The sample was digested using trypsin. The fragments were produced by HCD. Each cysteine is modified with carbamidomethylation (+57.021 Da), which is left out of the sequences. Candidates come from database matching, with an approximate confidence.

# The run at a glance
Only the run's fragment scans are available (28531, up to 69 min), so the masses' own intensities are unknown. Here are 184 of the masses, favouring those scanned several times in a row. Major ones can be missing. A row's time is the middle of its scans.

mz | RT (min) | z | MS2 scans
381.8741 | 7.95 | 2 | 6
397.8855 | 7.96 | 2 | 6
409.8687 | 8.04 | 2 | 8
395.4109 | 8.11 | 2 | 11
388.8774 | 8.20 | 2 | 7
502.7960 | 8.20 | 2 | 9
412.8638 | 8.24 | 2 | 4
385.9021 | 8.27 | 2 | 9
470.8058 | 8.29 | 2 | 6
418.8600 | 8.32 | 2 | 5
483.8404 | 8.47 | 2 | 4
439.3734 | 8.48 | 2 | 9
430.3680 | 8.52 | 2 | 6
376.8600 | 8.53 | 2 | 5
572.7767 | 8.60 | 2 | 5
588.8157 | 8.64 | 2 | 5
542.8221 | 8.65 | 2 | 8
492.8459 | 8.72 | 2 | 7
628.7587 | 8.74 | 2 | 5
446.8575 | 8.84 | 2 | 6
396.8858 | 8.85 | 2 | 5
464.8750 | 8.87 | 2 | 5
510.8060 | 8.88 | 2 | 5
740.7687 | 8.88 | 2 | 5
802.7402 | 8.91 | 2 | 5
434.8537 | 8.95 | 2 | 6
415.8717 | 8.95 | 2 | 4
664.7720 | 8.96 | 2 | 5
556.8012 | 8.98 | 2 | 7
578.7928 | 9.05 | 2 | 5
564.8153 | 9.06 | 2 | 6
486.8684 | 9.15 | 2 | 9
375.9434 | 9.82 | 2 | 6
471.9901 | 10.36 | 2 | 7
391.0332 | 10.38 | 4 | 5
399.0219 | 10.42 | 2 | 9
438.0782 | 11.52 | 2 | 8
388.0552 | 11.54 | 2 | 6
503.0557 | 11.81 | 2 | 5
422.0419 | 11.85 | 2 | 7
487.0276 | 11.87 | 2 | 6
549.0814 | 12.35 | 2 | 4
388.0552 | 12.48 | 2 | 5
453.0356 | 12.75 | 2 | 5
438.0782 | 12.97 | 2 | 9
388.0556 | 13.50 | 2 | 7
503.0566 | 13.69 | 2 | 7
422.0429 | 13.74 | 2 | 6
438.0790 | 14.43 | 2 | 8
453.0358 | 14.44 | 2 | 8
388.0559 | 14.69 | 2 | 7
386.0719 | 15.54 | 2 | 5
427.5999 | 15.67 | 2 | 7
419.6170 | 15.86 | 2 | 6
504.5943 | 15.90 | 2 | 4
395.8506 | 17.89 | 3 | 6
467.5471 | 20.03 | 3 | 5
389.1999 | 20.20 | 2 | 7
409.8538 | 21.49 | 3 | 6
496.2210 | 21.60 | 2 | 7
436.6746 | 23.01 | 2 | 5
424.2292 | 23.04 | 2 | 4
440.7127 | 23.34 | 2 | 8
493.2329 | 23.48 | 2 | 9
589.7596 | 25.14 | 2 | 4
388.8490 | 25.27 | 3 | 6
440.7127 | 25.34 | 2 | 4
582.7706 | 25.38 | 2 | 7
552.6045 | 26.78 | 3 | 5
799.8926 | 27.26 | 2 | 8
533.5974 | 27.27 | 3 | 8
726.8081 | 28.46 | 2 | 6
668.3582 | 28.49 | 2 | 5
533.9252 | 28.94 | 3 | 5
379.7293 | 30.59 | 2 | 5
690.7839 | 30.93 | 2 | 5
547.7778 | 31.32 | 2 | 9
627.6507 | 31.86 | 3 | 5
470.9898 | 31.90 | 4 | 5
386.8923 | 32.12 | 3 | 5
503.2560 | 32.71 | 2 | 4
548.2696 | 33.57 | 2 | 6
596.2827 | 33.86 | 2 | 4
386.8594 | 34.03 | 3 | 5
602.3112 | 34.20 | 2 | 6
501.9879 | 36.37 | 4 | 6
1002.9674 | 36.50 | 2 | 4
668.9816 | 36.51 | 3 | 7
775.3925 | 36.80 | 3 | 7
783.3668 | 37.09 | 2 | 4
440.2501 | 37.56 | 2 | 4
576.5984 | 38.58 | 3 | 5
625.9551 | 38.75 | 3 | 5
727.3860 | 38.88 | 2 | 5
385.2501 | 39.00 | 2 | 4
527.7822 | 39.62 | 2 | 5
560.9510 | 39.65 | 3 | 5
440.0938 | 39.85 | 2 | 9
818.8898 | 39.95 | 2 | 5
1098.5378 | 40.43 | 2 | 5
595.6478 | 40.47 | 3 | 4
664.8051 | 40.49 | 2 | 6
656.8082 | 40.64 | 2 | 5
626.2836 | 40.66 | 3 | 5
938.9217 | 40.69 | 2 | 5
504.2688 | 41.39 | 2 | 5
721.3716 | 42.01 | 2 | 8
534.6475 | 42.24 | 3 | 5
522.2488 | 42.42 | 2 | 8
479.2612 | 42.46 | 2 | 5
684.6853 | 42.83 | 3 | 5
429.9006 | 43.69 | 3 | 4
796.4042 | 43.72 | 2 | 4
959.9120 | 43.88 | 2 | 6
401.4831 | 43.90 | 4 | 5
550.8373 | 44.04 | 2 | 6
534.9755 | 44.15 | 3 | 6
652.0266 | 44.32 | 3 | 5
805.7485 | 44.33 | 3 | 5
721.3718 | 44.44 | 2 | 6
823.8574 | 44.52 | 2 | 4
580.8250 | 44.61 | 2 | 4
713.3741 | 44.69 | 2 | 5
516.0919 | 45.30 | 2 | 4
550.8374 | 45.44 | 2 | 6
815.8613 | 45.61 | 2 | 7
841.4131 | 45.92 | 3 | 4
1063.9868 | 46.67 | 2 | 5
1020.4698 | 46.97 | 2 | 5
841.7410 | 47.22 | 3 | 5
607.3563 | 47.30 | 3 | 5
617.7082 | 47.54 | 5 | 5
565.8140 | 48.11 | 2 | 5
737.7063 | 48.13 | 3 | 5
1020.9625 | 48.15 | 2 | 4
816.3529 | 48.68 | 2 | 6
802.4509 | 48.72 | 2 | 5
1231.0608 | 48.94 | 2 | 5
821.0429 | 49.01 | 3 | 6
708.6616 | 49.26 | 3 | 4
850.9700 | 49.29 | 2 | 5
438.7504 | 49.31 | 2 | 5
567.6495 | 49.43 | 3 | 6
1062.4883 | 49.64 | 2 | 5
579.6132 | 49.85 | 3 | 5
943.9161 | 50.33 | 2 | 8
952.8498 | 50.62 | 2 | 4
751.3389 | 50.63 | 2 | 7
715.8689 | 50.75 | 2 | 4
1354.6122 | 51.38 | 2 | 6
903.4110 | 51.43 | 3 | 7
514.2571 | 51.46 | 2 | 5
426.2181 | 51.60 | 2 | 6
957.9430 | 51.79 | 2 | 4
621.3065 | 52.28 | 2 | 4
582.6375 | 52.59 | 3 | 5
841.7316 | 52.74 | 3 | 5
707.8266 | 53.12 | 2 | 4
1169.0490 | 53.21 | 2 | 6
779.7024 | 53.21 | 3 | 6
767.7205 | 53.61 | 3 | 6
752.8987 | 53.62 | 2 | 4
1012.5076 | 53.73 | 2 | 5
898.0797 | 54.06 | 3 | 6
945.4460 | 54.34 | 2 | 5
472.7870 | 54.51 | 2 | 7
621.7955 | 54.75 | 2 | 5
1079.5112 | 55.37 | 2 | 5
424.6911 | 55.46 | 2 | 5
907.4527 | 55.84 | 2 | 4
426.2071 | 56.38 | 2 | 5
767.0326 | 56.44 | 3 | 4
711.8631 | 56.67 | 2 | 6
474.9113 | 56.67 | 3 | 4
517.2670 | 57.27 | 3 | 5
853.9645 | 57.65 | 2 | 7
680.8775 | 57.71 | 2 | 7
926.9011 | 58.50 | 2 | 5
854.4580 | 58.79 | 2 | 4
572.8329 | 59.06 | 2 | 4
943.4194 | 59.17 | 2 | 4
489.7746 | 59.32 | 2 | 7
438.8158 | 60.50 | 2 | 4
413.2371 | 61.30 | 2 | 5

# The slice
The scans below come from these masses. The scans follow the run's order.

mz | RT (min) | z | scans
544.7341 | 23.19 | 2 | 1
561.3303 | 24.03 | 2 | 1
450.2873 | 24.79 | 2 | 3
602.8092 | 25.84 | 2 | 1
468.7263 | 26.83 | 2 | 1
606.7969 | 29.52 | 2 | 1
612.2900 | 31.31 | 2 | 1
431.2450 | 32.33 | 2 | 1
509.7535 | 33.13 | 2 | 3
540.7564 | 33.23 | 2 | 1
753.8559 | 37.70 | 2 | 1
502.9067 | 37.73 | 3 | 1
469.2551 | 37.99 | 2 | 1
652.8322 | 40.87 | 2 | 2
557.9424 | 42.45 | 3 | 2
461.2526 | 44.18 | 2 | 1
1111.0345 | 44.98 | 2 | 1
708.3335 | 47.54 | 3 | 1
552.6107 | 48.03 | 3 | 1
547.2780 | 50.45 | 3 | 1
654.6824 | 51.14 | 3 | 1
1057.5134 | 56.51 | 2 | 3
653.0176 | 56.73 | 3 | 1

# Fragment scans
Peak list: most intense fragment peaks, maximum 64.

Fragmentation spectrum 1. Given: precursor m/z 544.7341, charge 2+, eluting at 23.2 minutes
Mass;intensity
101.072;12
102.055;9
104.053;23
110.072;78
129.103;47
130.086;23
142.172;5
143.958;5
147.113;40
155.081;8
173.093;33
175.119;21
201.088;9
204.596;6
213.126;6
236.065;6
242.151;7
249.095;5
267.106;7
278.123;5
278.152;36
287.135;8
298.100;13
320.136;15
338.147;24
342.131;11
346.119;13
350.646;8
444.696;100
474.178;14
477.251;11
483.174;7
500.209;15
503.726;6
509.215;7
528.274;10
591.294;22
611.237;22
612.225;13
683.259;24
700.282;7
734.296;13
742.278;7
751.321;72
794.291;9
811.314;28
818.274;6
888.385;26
Suggested sequence: AEHCNAQMK (confidence 99%)
Fragment assignments: {"y1": 147.113, "y2": 278.152, "y4": 477.251, "y5": 591.294, "y6": 751.321, "y7": 888.385, "y7++": 444.696, "y8++": 509.215, "b2": 201.088, "b3": 338.147, "b5": 612.225, "b6": 683.259, "b6++": 342.131, "b7": 811.314, "y1-H2O": 129.103, "y1-NH3": 130.086, "y6-NH3": 734.296, "y8-H2O++": 500.209, "b3-H2O": 320.136, "b5-NH3++": 298.100, "b7-NH3": 794.291, "a2": 173.093, "internal CNA": 346.119, "internal CNAQ": 474.178, "imm. Q": 101.072, "imm. E": 102.055, "imm. M": 104.053, "imm. H": 110.072}

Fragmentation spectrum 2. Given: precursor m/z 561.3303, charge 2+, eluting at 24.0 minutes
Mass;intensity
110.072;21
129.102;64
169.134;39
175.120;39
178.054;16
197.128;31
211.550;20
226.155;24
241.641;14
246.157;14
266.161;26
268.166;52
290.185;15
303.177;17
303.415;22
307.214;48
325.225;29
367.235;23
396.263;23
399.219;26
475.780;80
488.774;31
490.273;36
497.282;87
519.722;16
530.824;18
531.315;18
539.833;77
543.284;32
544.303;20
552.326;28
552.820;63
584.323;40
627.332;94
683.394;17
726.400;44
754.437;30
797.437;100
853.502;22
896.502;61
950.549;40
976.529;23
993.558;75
Suggested sequence: KPVAVHSR[+0.9840]AR (confidence 90%)
Fragment assignments: {"y1": 175.120, "y2": 246.157, "y4": 490.273, "y5": 627.332, "y6": 726.400, "y7": 797.437, "y7++": 399.219, "y8": 896.502, "y9": 993.558, "y9++": 497.282, "b2": 226.155, "b3": 325.225, "b4": 396.263, "y9-NH3": 976.529, "y9-NH3++": 488.774, "b3-H2O": 307.214, "precursor-H2O++": 552.326, "precursor-NH3++": 552.820, "internal PV-CO": 169.134, "internal PV": 197.128, "internal PVA": 268.166, "internal PVAV": 367.235, "imm. H": 110.072}

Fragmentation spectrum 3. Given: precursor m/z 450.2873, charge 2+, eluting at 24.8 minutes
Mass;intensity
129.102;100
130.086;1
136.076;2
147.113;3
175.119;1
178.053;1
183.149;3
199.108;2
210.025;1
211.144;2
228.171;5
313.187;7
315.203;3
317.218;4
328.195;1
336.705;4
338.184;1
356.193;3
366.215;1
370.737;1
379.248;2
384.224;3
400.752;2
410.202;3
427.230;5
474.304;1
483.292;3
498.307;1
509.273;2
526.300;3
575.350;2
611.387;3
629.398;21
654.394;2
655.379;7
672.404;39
Suggested sequence: VKPTR[+0.9840]AVK (confidence 90%)
Fragment assignments: {"y1": 147.113, "y3": 317.218, "y4": 474.304, "y5": 575.350, "y6": 672.404, "y6++": 336.705, "y7++": 400.752, "b2": 228.171, "b6": 654.394, "y1-H2O": 129.102, "y1-NH3": 130.086, "y6-NH3": 655.379, "y6-NH3++": 328.195, "b2-NH3": 211.144, "internal PTR[+0.9840]-H2O": 338.184, "internal PTR[+0.9840]": 356.193, "internal PTR[+0.9840]A": 427.230, "internal PTR[+0.9840]AV": 526.300}

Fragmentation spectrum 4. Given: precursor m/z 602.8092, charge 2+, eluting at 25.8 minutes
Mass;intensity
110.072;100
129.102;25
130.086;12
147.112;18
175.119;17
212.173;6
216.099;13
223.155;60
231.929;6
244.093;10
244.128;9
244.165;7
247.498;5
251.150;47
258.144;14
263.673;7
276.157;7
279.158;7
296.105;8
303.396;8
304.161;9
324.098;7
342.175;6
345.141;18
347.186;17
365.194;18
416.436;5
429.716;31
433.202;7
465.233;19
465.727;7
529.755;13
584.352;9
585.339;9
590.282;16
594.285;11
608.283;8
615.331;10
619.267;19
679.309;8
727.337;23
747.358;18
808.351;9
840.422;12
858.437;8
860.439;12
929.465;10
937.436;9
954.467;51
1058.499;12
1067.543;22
Suggested sequence: HLNLHNEAEK (confidence 99%)
Fragment assignments: {"y1": 147.112, "y2": 276.157, "y3": 347.186, "y5": 590.282, "y6": 727.337, "y7": 840.422, "y8": 954.467, "y9": 1067.543, "b2": 251.150, "b3": 365.194, "b5": 615.331, "b7": 858.437, "b7++": 429.716, "b8": 929.465, "b8++": 465.233, "b9": 1058.499, "b9++": 529.755, "y1-H2O": 129.102, "y1-NH3": 130.086, "y2-H2O": 258.144, "y8-NH3": 937.436, "a2": 223.155, "precursor-NH3++": 594.285, "internal NE-CO": 216.099, "internal NE": 244.093, "imm. H": 110.072}

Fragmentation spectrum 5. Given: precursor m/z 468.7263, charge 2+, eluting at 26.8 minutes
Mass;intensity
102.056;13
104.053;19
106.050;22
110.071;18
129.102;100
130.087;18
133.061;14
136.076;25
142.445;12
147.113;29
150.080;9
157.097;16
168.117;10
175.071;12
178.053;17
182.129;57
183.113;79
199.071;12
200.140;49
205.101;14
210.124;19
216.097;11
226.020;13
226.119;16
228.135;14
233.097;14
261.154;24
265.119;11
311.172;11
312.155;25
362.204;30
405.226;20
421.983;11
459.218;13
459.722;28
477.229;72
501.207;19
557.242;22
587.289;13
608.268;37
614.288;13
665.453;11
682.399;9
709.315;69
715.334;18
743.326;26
Suggested sequence: QVTMDTNK (confidence 98%)
Fragment assignments: {"y1": 147.113, "y2": 261.154, "y3": 362.204, "y4": 477.229, "y5": 608.268, "y6": 709.315, "b2": 228.135, "y1-H2O": 129.102, "y1-NH3": 130.087, "y4-H2O": 459.218, "b2-H2O": 210.124, "b3-H2O": 311.172, "b3-NH3": 312.155, "b5-H2O": 557.242, "a2": 200.140, "precursor-H2O++": 459.722, "internal TN": 216.097, "imm. M": 104.053}

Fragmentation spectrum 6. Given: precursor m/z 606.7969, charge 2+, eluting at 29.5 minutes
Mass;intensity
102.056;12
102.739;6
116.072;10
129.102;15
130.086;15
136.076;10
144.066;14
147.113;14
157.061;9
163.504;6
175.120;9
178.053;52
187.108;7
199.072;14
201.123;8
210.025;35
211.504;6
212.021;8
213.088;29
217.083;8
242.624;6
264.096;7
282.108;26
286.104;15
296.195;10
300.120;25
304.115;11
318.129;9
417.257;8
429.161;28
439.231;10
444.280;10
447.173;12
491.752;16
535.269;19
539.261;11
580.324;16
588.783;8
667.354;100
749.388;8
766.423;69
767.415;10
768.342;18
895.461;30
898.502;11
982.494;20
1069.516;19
Suggested sequence: [+42.0106]-TSSEVSYNRK (confidence 99%)
Fragment assignments: {"y1": 147.113, "y3": 417.257, "y4": 580.324, "y5": 667.354, "y6": 766.423, "y7": 895.461, "y8": 982.494, "y8++": 491.752, "y9": 1069.516, "y9++": 535.269, "b1": 144.066, "b3": 318.129, "b4": 447.173, "y1-H2O": 129.102, "y1-NH3": 130.086, "y6-NH3": 749.388, "y7-H2O++": 439.231, "b2-H2O": 213.088, "b3-H2O": 300.120, "b4-H2O": 429.161, "a1": 116.072, "internal VS": 187.108, "internal SE-H2O": 199.072, "internal SE": 217.083, "internal SSE-H2O": 286.104, "internal SSE": 304.115, "imm. E": 102.056, "imm. Y": 136.076}

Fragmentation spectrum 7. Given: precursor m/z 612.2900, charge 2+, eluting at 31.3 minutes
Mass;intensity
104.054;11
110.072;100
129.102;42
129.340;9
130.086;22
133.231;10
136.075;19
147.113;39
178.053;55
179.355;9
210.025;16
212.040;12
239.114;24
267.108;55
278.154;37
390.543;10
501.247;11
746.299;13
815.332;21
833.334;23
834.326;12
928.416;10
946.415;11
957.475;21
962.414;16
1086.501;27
Suggested sequence: HETTYNSIMK (confidence 99%)
Fragment assignments: {"y1": 147.113, "y2": 278.154, "y8": 957.475, "y9": 1086.501, "b2": 267.108, "b6": 746.299, "b7": 833.334, "b8": 946.415, "y1-H2O": 129.102, "y1-NH3": 130.086, "b7-H2O": 815.332, "b8-H2O": 928.416, "a2": 239.114, "imm. M": 104.054, "imm. H": 110.072, "imm. Y": 136.075}

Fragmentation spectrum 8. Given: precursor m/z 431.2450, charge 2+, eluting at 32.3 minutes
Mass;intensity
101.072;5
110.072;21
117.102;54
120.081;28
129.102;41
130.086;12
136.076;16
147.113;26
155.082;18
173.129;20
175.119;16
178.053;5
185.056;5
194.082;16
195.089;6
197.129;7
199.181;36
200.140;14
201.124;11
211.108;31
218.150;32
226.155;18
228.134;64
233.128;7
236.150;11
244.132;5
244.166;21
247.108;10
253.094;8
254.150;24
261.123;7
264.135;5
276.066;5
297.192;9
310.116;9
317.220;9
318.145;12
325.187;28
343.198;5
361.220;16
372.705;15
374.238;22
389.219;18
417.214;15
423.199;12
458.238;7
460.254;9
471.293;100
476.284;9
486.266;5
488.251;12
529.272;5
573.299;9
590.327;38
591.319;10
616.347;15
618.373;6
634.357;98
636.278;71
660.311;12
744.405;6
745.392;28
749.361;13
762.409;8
Suggested sequence: VQYPGVAK (confidence 99%)
Fragment assignments: {"y1": 147.113, "y2": 218.150, "y3": 317.220, "y4": 374.238, "y5": 471.293, "y5++": 236.150, "y6": 634.357, "y7": 762.409, "b2": 228.134, "b4": 488.251, "y1-H2O": 129.102, "y1-NH3": 130.086, "y2-NH3": 201.124, "y7-NH3": 745.392, "b2-NH3": 211.108, "a2": 200.140, "a4": 460.254, "internal PG": 155.082, "internal YP-CO": 233.128, "internal PGV": 254.150, "internal YP": 261.123, "internal YPG": 318.145, "internal PGVA": 325.187, "internal YPGV": 417.214, "imm. Q": 101.072, "imm. Y": 136.076}

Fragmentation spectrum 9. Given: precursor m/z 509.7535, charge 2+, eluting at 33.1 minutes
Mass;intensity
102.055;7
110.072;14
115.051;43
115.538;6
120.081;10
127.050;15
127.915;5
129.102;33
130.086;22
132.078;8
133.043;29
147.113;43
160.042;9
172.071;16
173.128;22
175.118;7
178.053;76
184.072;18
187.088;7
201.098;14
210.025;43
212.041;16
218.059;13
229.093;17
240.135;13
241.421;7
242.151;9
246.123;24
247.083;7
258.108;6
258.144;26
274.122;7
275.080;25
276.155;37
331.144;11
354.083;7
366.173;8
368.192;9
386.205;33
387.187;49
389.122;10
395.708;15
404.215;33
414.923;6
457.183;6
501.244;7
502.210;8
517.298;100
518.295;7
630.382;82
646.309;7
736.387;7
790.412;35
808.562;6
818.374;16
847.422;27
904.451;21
Suggested sequence: GGGGCLLQEK (confidence 99%)
Fragment assignments: {"y1": 147.113, "y2": 276.155, "y3": 404.215, "y4": 517.298, "y5": 630.382, "y6": 790.412, "y6++": 395.708, "y7": 847.422, "y8": 904.451, "b2": 115.051, "b3": 172.071, "b4": 229.093, "b5": 389.122, "b6": 502.210, "y1-H2O": 129.102, "y1-NH3": 130.086, "y2-H2O": 258.144, "y3-H2O": 386.205, "y3-NH3": 387.187, "a4": 201.098, "precursor-NH3++": 501.244, "internal GC": 218.059, "internal LQ": 242.151, "internal QE": 258.108, "internal CL": 274.122, "internal GGC": 275.080, "internal GCL": 331.144, "imm. E": 102.055, "imm. C(cam)": 133.043}

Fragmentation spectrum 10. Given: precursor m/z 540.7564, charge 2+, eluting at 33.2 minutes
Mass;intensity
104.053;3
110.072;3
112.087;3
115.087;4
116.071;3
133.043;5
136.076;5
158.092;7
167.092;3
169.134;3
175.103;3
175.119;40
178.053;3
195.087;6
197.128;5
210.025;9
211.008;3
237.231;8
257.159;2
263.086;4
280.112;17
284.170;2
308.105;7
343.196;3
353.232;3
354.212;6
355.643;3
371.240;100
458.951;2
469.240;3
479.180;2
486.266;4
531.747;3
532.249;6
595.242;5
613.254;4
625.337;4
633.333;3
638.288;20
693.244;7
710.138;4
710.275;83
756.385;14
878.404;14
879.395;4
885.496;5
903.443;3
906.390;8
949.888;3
Suggested sequence: CFMRDPVR (confidence 90%)
Fragment assignments: {"y1": 175.119, "y3": 371.240, "y4": 486.266, "b2": 308.105, "b4": 595.242, "b5": 710.275, "b5++": 355.643, "b7": 906.390, "y1-NH3": 158.092, "y2-NH3": 257.159, "y3-H2O": 353.232, "y3-NH3": 354.212, "y4-NH3": 469.240, "y5-NH3": 625.337, "y6-NH3": 756.385, "y7-NH3": 903.443, "b5-NH3": 693.244, "a1": 133.043, "a2": 280.112, "a7": 878.404, "precursor-H2O++": 531.747, "precursor-NH3++": 532.249, "internal PV-CO": 169.134, "internal PV": 197.128, "imm. M": 104.053, "imm. R-NH3": 112.087}

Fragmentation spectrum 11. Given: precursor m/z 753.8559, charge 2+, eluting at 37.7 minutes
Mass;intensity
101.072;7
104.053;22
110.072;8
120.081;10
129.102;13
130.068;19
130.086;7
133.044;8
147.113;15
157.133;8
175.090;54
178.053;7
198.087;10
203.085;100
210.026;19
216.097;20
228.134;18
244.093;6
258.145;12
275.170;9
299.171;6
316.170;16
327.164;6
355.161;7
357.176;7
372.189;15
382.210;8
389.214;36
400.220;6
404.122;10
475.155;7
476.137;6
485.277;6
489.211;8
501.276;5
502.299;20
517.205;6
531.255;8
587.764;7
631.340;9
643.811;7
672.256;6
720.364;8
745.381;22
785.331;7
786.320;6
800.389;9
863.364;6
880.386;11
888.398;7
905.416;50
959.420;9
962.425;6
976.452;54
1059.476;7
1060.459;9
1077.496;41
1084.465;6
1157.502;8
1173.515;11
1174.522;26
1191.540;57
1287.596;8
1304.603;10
Suggested sequence: MAINTACNELNQK (confidence 99%)
Fragment assignments: {"y1": 147.113, "y2": 275.170, "y3": 389.214, "y4": 502.299, "y5": 631.340, "y6": 745.381, "y7": 905.416, "y8": 976.452, "y9": 1077.496, "y10": 1191.540, "b2": 203.085, "b3": 316.170, "b5": 531.255, "y1-H2O": 129.102, "y1-NH3": 130.086, "y2-NH3": 258.145, "y3-NH3": 372.189, "y4-NH3": 485.277, "y7-NH3": 888.398, "y8-NH3": 959.420, "y9-H2O": 1059.476, "y9-NH3": 1060.459, "y10-H2O": 1173.515, "y10-NH3": 1174.522, "y10-NH3++": 587.764, "y11-NH3": 1287.596, "y11-H2O++": 643.811, "a2": 175.090, "internal NT-H2O": 198.087, "internal NT": 216.097, "internal IN": 228.134, "internal NE": 244.093, "internal AIN": 299.171, "internal NEL": 357.176, "internal AINT": 400.220, "internal CNE": 404.122, "internal CNEL": 517.205, "imm. Q": 101.072, "imm. M": 104.053, "imm. C(cam)": 133.044}

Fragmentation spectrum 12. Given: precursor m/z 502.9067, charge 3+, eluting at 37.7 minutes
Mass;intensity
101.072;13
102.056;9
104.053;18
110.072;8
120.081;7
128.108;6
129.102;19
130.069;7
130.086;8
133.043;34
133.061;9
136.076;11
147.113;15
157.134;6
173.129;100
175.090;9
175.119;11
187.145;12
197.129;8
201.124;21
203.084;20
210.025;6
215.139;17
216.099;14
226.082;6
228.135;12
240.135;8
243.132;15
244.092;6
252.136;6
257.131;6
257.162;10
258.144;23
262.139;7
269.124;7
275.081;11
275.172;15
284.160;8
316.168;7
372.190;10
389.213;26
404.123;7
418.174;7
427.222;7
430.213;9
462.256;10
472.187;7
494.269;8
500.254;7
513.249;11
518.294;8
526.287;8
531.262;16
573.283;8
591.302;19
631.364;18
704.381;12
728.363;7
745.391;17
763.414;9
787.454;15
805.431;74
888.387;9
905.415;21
Same neutral mass as scan 11, at another charge and at about the same time. Shared peaks include that scan's b2, b3, b5, y1, y2, y3, y6 and y7.
Suggested sequence: MAINTACNELNQK (confidence 99%)
Fragment assignments: {"y1": 147.113, "y2": 275.172, "y3": 389.213, "y6": 745.391, "y7": 905.415, "b2": 203.084, "b3": 316.168, "b4": 430.213, "b5": 531.262, "y1-H2O": 129.102, "y1-NH3": 130.086, "y2-H2O": 257.162, "y2-NH3": 258.144, "y3-NH3": 372.190, "y6-NH3": 728.363, "y7-NH3": 888.387, "b5-H2O": 513.249, "a2": 175.090, "internal CNE": 404.123, "imm. Q": 101.072, "imm. E": 102.056, "imm. M": 104.053, "imm. C(cam)": 133.043}

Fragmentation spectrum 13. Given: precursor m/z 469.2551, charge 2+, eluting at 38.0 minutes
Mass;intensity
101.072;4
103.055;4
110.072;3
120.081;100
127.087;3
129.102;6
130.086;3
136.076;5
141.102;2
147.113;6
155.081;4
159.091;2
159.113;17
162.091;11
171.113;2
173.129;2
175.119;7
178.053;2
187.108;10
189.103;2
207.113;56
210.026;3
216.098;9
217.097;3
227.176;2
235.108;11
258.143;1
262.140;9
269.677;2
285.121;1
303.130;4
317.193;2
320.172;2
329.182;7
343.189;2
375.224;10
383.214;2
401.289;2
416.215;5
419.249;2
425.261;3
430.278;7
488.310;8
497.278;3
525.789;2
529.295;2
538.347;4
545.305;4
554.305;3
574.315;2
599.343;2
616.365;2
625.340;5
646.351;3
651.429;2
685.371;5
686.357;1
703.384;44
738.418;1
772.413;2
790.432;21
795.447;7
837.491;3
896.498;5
Suggested sequence: FSSQILDK (confidence 95%)
Fragment assignments: {"y1": 147.113, "y2": 262.140, "y3": 375.224, "y4": 488.310, "y5": 616.365, "y7": 790.432, "b2": 235.108, "y1-H2O": 129.102, "y1-NH3": 130.086, "y5-NH3": 599.343, "y7-H2O": 772.413, "b2-H2O": 217.097, "a2": 207.113, "internal SQ": 216.098, "internal IL": 227.176, "internal SSQ-H2O": 285.121, "internal SSQ": 303.130, "internal SQI": 329.182, "internal SSQI": 416.215, "imm. Q": 101.072, "imm. F": 120.081}
Probable co-eluting peptide: SVAPGPTGLAEHLR, 3+, precursor 468.93. Ions: y1 175.119, b2 187.108, b3 258.143, y3 425.261, y4 554.305, y5 625.340, y7 795.447, y8 896.498

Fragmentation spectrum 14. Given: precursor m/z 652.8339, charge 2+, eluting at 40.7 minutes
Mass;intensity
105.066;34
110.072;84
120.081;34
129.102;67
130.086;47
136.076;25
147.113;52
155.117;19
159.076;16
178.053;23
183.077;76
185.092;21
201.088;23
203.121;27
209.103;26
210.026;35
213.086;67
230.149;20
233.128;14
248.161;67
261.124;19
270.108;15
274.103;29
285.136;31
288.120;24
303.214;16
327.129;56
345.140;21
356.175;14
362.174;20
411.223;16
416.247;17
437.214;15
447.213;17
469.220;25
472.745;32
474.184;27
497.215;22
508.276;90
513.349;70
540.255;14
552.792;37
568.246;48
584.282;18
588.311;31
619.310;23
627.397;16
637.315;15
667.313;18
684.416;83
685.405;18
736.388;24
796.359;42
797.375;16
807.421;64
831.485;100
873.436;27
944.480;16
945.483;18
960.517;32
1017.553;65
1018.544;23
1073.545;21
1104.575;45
Suggested sequence: [+42.0106]-SASGEFGNPLRK (confidence 99%)
Fragment assignments: {"y1": 147.113, "y2": 303.214, "y4": 513.349, "y5": 627.397, "y6": 684.416, "y7": 831.485, "y7++": 416.247, "y8": 960.517, "y9": 1017.553, "y10": 1104.575, "y10++": 552.792, "y11++": 588.311, "b2": 201.088, "b3": 288.120, "b4": 345.140, "b5": 474.184, "y1-H2O": 129.102, "y1-NH3": 130.086, "b2-H2O": 183.077, "b3-H2O": 270.108, "b4-H2O": 327.129, "internal AS": 159.076, "internal SGE": 274.103, "imm. F": 120.081}

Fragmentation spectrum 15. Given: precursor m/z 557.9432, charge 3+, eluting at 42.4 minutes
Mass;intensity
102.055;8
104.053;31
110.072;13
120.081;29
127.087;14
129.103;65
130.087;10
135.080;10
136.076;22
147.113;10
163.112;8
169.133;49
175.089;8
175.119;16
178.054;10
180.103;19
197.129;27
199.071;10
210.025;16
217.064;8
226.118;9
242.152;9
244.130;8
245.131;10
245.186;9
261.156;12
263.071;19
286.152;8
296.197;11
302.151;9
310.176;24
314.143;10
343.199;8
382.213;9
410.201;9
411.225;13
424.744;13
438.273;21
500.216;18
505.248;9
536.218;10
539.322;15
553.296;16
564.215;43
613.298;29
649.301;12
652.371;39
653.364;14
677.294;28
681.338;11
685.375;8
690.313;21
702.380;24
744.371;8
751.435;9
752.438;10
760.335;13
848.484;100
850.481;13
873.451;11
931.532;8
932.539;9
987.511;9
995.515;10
Suggested sequence: M[+15.9949]DGPFIM[+15.9949]PVVDKYK (confidence 99%)
Fragment assignments: {"y1": 147.113, "y2": 310.176, "y3": 438.273, "y4": 553.296, "y5": 652.371, "y6": 751.435, "y7": 848.484, "y7++": 424.744, "y8": 995.515, "b2": 263.071, "b5": 564.215, "b6": 677.294, "y1-H2O": 129.103, "y1-NH3": 130.087, "b2-CH4SO": 199.071, "b5-CH4SO": 500.216, "b6-CH4SO": 613.298, "b7-CH4SO": 760.335, "a5": 536.218, "a6": 649.301, "internal PVV": 296.197, "internal GPF": 302.151, "internal VDK": 343.199, "internal PVVD": 411.225, "internal PFIM[+15.9949]": 505.248, "internal PVVDK": 539.322, "internal PVVDKY": 702.380, "imm. M": 104.053, "imm. F": 120.081, "imm. Y": 136.076}

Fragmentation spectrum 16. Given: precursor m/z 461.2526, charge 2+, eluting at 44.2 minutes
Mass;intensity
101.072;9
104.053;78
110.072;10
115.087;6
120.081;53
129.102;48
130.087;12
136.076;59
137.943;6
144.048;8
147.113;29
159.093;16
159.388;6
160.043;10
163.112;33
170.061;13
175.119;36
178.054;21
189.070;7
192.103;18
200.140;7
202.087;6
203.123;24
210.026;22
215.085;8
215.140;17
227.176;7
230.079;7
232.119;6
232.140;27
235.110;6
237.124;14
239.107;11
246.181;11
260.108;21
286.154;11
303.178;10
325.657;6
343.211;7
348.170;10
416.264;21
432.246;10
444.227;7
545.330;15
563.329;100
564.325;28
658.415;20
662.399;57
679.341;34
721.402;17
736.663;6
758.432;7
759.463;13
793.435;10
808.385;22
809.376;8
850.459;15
Suggested sequence: AGMVFLQR (confidence 99%)
Fragment assignments: {"y1": 175.119, "y2": 303.178, "y3": 416.264, "y4": 563.329, "y5": 662.399, "y6": 793.435, "y7": 850.459, "b3": 260.108, "y2-NH3": 286.154, "a2": 101.072, "imm. M": 104.053, "imm. F": 120.081}

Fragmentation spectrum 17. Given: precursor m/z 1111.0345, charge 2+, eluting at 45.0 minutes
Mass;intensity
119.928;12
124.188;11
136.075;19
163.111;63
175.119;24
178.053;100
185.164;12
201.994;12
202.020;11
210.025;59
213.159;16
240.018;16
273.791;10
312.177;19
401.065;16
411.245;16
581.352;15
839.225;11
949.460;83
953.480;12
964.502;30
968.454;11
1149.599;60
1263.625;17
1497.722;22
Suggested sequence: LVYSTCSFNPVENEAVVHR (confidence 99%)
Fragment assignments: {"y1": 175.119, "y2": 312.177, "y3": 411.245, "y5": 581.352, "y8": 953.480, "y10": 1149.599, "b2": 213.159, "a2": 185.164, "imm. Y": 136.075}

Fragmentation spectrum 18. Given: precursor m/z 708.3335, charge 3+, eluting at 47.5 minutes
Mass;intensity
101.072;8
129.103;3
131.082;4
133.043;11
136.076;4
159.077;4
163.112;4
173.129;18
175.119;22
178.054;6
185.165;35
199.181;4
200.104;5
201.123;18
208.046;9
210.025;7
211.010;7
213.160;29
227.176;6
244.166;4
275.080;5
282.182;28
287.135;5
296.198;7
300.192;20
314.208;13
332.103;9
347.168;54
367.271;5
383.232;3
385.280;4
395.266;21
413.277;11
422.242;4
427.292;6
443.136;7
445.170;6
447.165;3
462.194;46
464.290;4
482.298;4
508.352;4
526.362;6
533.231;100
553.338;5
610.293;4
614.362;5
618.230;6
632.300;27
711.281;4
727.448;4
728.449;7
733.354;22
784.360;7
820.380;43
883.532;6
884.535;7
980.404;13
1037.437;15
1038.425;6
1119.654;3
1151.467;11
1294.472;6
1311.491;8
Suggested sequence: not identified

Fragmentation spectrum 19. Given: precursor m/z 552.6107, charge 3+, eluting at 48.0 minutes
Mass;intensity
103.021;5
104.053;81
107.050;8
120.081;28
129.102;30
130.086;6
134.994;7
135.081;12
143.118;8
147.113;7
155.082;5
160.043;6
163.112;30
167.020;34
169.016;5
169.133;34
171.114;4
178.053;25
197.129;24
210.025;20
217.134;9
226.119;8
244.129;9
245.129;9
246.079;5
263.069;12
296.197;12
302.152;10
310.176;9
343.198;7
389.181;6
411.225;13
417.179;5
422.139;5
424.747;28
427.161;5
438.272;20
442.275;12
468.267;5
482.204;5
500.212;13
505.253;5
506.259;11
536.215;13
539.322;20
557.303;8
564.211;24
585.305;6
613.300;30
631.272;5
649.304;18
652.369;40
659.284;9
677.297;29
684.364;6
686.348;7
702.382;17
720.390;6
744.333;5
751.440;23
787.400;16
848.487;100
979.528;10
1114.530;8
Against scan 15, the neutral mass is about 16.00 Da lighter. The peaks in common include that scan's b6, y1, y2, y3, y5, y6, y7 and y7++. Shifted by that mass: scan 15's y8 to 979.528.
Suggested sequence: M[+15.9949]DGPFIMPVVDKYK (confidence 99%)
Fragment assignments: {"y1": 147.113, "y2": 310.176, "y3": 438.272, "y5": 652.369, "y6": 751.440, "y7": 848.487, "y7++": 424.747, "y8": 979.528, "b2": 263.069, "b5": 564.211, "b6": 677.297, "y1-H2O": 129.102, "y1-NH3": 130.086, "b5-CH4SO": 500.212, "b6-CH4SO": 613.300, "b6-H2O": 659.284, "b7-CH4SO": 744.333, "a5": 536.215, "a6": 649.304, "internal GP": 155.082, "internal PV-CO": 169.133, "internal PV": 197.129, "internal PF-CO": 217.134, "internal DK": 244.129, "internal PF": 245.129, "internal PVV": 296.197, "internal GPF": 302.152, "internal VDK": 343.198, "internal PVVD": 411.225, "internal DGPF": 417.179, "internal VDKY": 506.259, "internal PVVDK": 539.322, "internal PVVDKY": 702.382, "imm. M": 104.053, "imm. F": 120.081}

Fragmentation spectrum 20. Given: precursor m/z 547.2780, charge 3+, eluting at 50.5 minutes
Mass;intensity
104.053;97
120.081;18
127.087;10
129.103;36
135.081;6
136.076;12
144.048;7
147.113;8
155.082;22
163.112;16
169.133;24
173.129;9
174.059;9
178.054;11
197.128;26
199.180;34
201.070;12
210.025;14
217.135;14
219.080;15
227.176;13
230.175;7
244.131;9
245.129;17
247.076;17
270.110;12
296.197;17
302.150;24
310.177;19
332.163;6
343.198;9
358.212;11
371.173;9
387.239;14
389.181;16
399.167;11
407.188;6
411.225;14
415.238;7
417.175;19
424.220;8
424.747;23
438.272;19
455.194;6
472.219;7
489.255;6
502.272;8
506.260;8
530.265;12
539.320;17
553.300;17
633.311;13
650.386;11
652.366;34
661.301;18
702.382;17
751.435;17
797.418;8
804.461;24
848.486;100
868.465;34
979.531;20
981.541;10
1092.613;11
Against scan 19, the neutral mass is about 16.00 Da lighter. The peaks in common include that scan's y1, y2, y3, y5, y6, y7, y7++ and y8. Shifted by that mass: scan 19's b2 to 247.076, b6 to 661.301.
Suggested sequence: MDGPFIMPVVDKYK (confidence 99%)
Fragment assignments: {"y1": 147.113, "y2": 310.177, "y3": 438.272, "y4": 553.300, "y5": 652.366, "y6": 751.435, "y7": 848.486, "y7++": 424.747, "y8": 979.531, "y9": 1092.613, "b2": 247.076, "b6": 661.301, "y1-H2O": 129.103, "a2": 219.080, "a6": 633.311, "internal GP-CO": 127.087, "internal GP": 155.082, "internal PV-CO": 169.133, "internal PV": 197.128, "internal PF-CO": 217.135, "internal DK": 244.131, "internal PF": 245.129, "internal DGP": 270.110, "internal PVV": 296.197, "internal GPF": 302.150, "internal VDK": 343.198, "internal PFI": 358.212, "internal PVVD": 411.225, "internal DGPF": 417.175, "internal PFIM": 489.255, "internal VDKY": 506.260, "internal PVVDK": 539.320, "internal PVVDKY": 702.382, "imm. M": 104.053, "imm. F": 120.081, "imm. Y": 136.076}
Probable co-eluting peptide: LLAM[+15.9949]LLNYK, 2+, precursor 547.82. Ions: b2 227.176, y3 424.220, y5 650.386, y6 797.418, y7 868.465, y8 981.541

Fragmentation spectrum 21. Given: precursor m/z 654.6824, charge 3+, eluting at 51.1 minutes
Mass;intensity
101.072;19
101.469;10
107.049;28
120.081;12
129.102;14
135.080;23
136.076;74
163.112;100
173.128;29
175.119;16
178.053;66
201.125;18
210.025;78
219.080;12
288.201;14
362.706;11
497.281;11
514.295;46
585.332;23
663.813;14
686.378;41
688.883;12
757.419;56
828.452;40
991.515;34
Suggested sequence: SLQQAAATTVYAATAPELR (confidence 99%)
Fragment assignments: {"y1": 175.119, "y2": 288.201, "y4": 514.295, "y5": 585.332, "y6": 686.378, "y7": 757.419, "y8": 828.452, "y9": 991.515, "b2": 201.125, "a2": 173.128, "imm. Q": 101.072, "imm. Y": 136.076}

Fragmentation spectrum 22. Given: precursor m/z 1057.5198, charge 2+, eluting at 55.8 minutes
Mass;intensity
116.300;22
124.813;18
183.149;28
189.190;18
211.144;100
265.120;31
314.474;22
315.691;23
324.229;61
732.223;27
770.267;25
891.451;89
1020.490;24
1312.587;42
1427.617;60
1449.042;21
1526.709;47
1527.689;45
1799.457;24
Suggested sequence: TYPLIVDEYEPDTFQGVK (confidence 90%)
Fragment assignments: {"y8": 891.451, "y9": 1020.490, "y11": 1312.587, "y12": 1427.617, "y13": 1526.709, "b2": 265.120, "internal PL-CO": 183.149, "internal PL": 211.144}

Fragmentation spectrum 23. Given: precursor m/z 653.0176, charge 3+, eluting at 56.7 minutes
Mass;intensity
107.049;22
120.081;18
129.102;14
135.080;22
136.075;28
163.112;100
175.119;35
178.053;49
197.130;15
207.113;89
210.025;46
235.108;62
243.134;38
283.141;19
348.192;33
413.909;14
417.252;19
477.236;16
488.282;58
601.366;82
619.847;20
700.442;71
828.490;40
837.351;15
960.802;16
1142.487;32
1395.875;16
Suggested sequence: SFLEIEPANQQVLALER (confidence 99%)
Fragment assignments: {"y1": 175.119, "y4": 488.282, "y5": 601.366, "y6": 700.442, "y7": 828.490, "y11++": 619.847, "b2": 235.108, "b3": 348.192, "b4": 477.236, "a2": 207.113, "internal LE": 243.134, "internal PAN": 283.141, "imm. F": 120.081}

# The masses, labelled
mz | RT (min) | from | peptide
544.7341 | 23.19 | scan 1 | AEHCNAQMK
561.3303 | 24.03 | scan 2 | KPVAVHSR[+0.9840]AR
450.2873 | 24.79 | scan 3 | VKPTR[+0.9840]AVK
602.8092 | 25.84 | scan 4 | HLNLHNEAEK
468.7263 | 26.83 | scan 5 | QVTMDTNK
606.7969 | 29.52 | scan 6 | [+42.0106]-TSSEVSYNRK
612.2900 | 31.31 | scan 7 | HETTYNSIMK
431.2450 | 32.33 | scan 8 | VQYPGVAK
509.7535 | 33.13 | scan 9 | GGGGCLLQEK
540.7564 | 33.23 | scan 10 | CFMRDPVR
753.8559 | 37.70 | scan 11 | MAINTACNELNQK
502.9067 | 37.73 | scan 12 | MAINTACNELNQK
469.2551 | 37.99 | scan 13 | FSSQILDK
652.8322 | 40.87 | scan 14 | [+42.0106]-SASGEFGNPLRK
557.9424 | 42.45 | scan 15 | M[+15.9949]DGPFIM[+15.9949]PVVDKYK
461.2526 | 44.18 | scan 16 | AGMVFLQR
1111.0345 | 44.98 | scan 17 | LVYSTCSFNPVENEAVVHR
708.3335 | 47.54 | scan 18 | unassigned
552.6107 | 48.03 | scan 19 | M[+15.9949]DGPFIMPVVDKYK
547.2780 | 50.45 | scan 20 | MDGPFIMPVVDKYK
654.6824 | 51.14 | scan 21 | SLQQAAATTVYAATAPELR
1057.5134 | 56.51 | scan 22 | TYPLIVDEYEPDTFQGVK
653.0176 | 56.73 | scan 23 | SFLEIEPANQQVLALER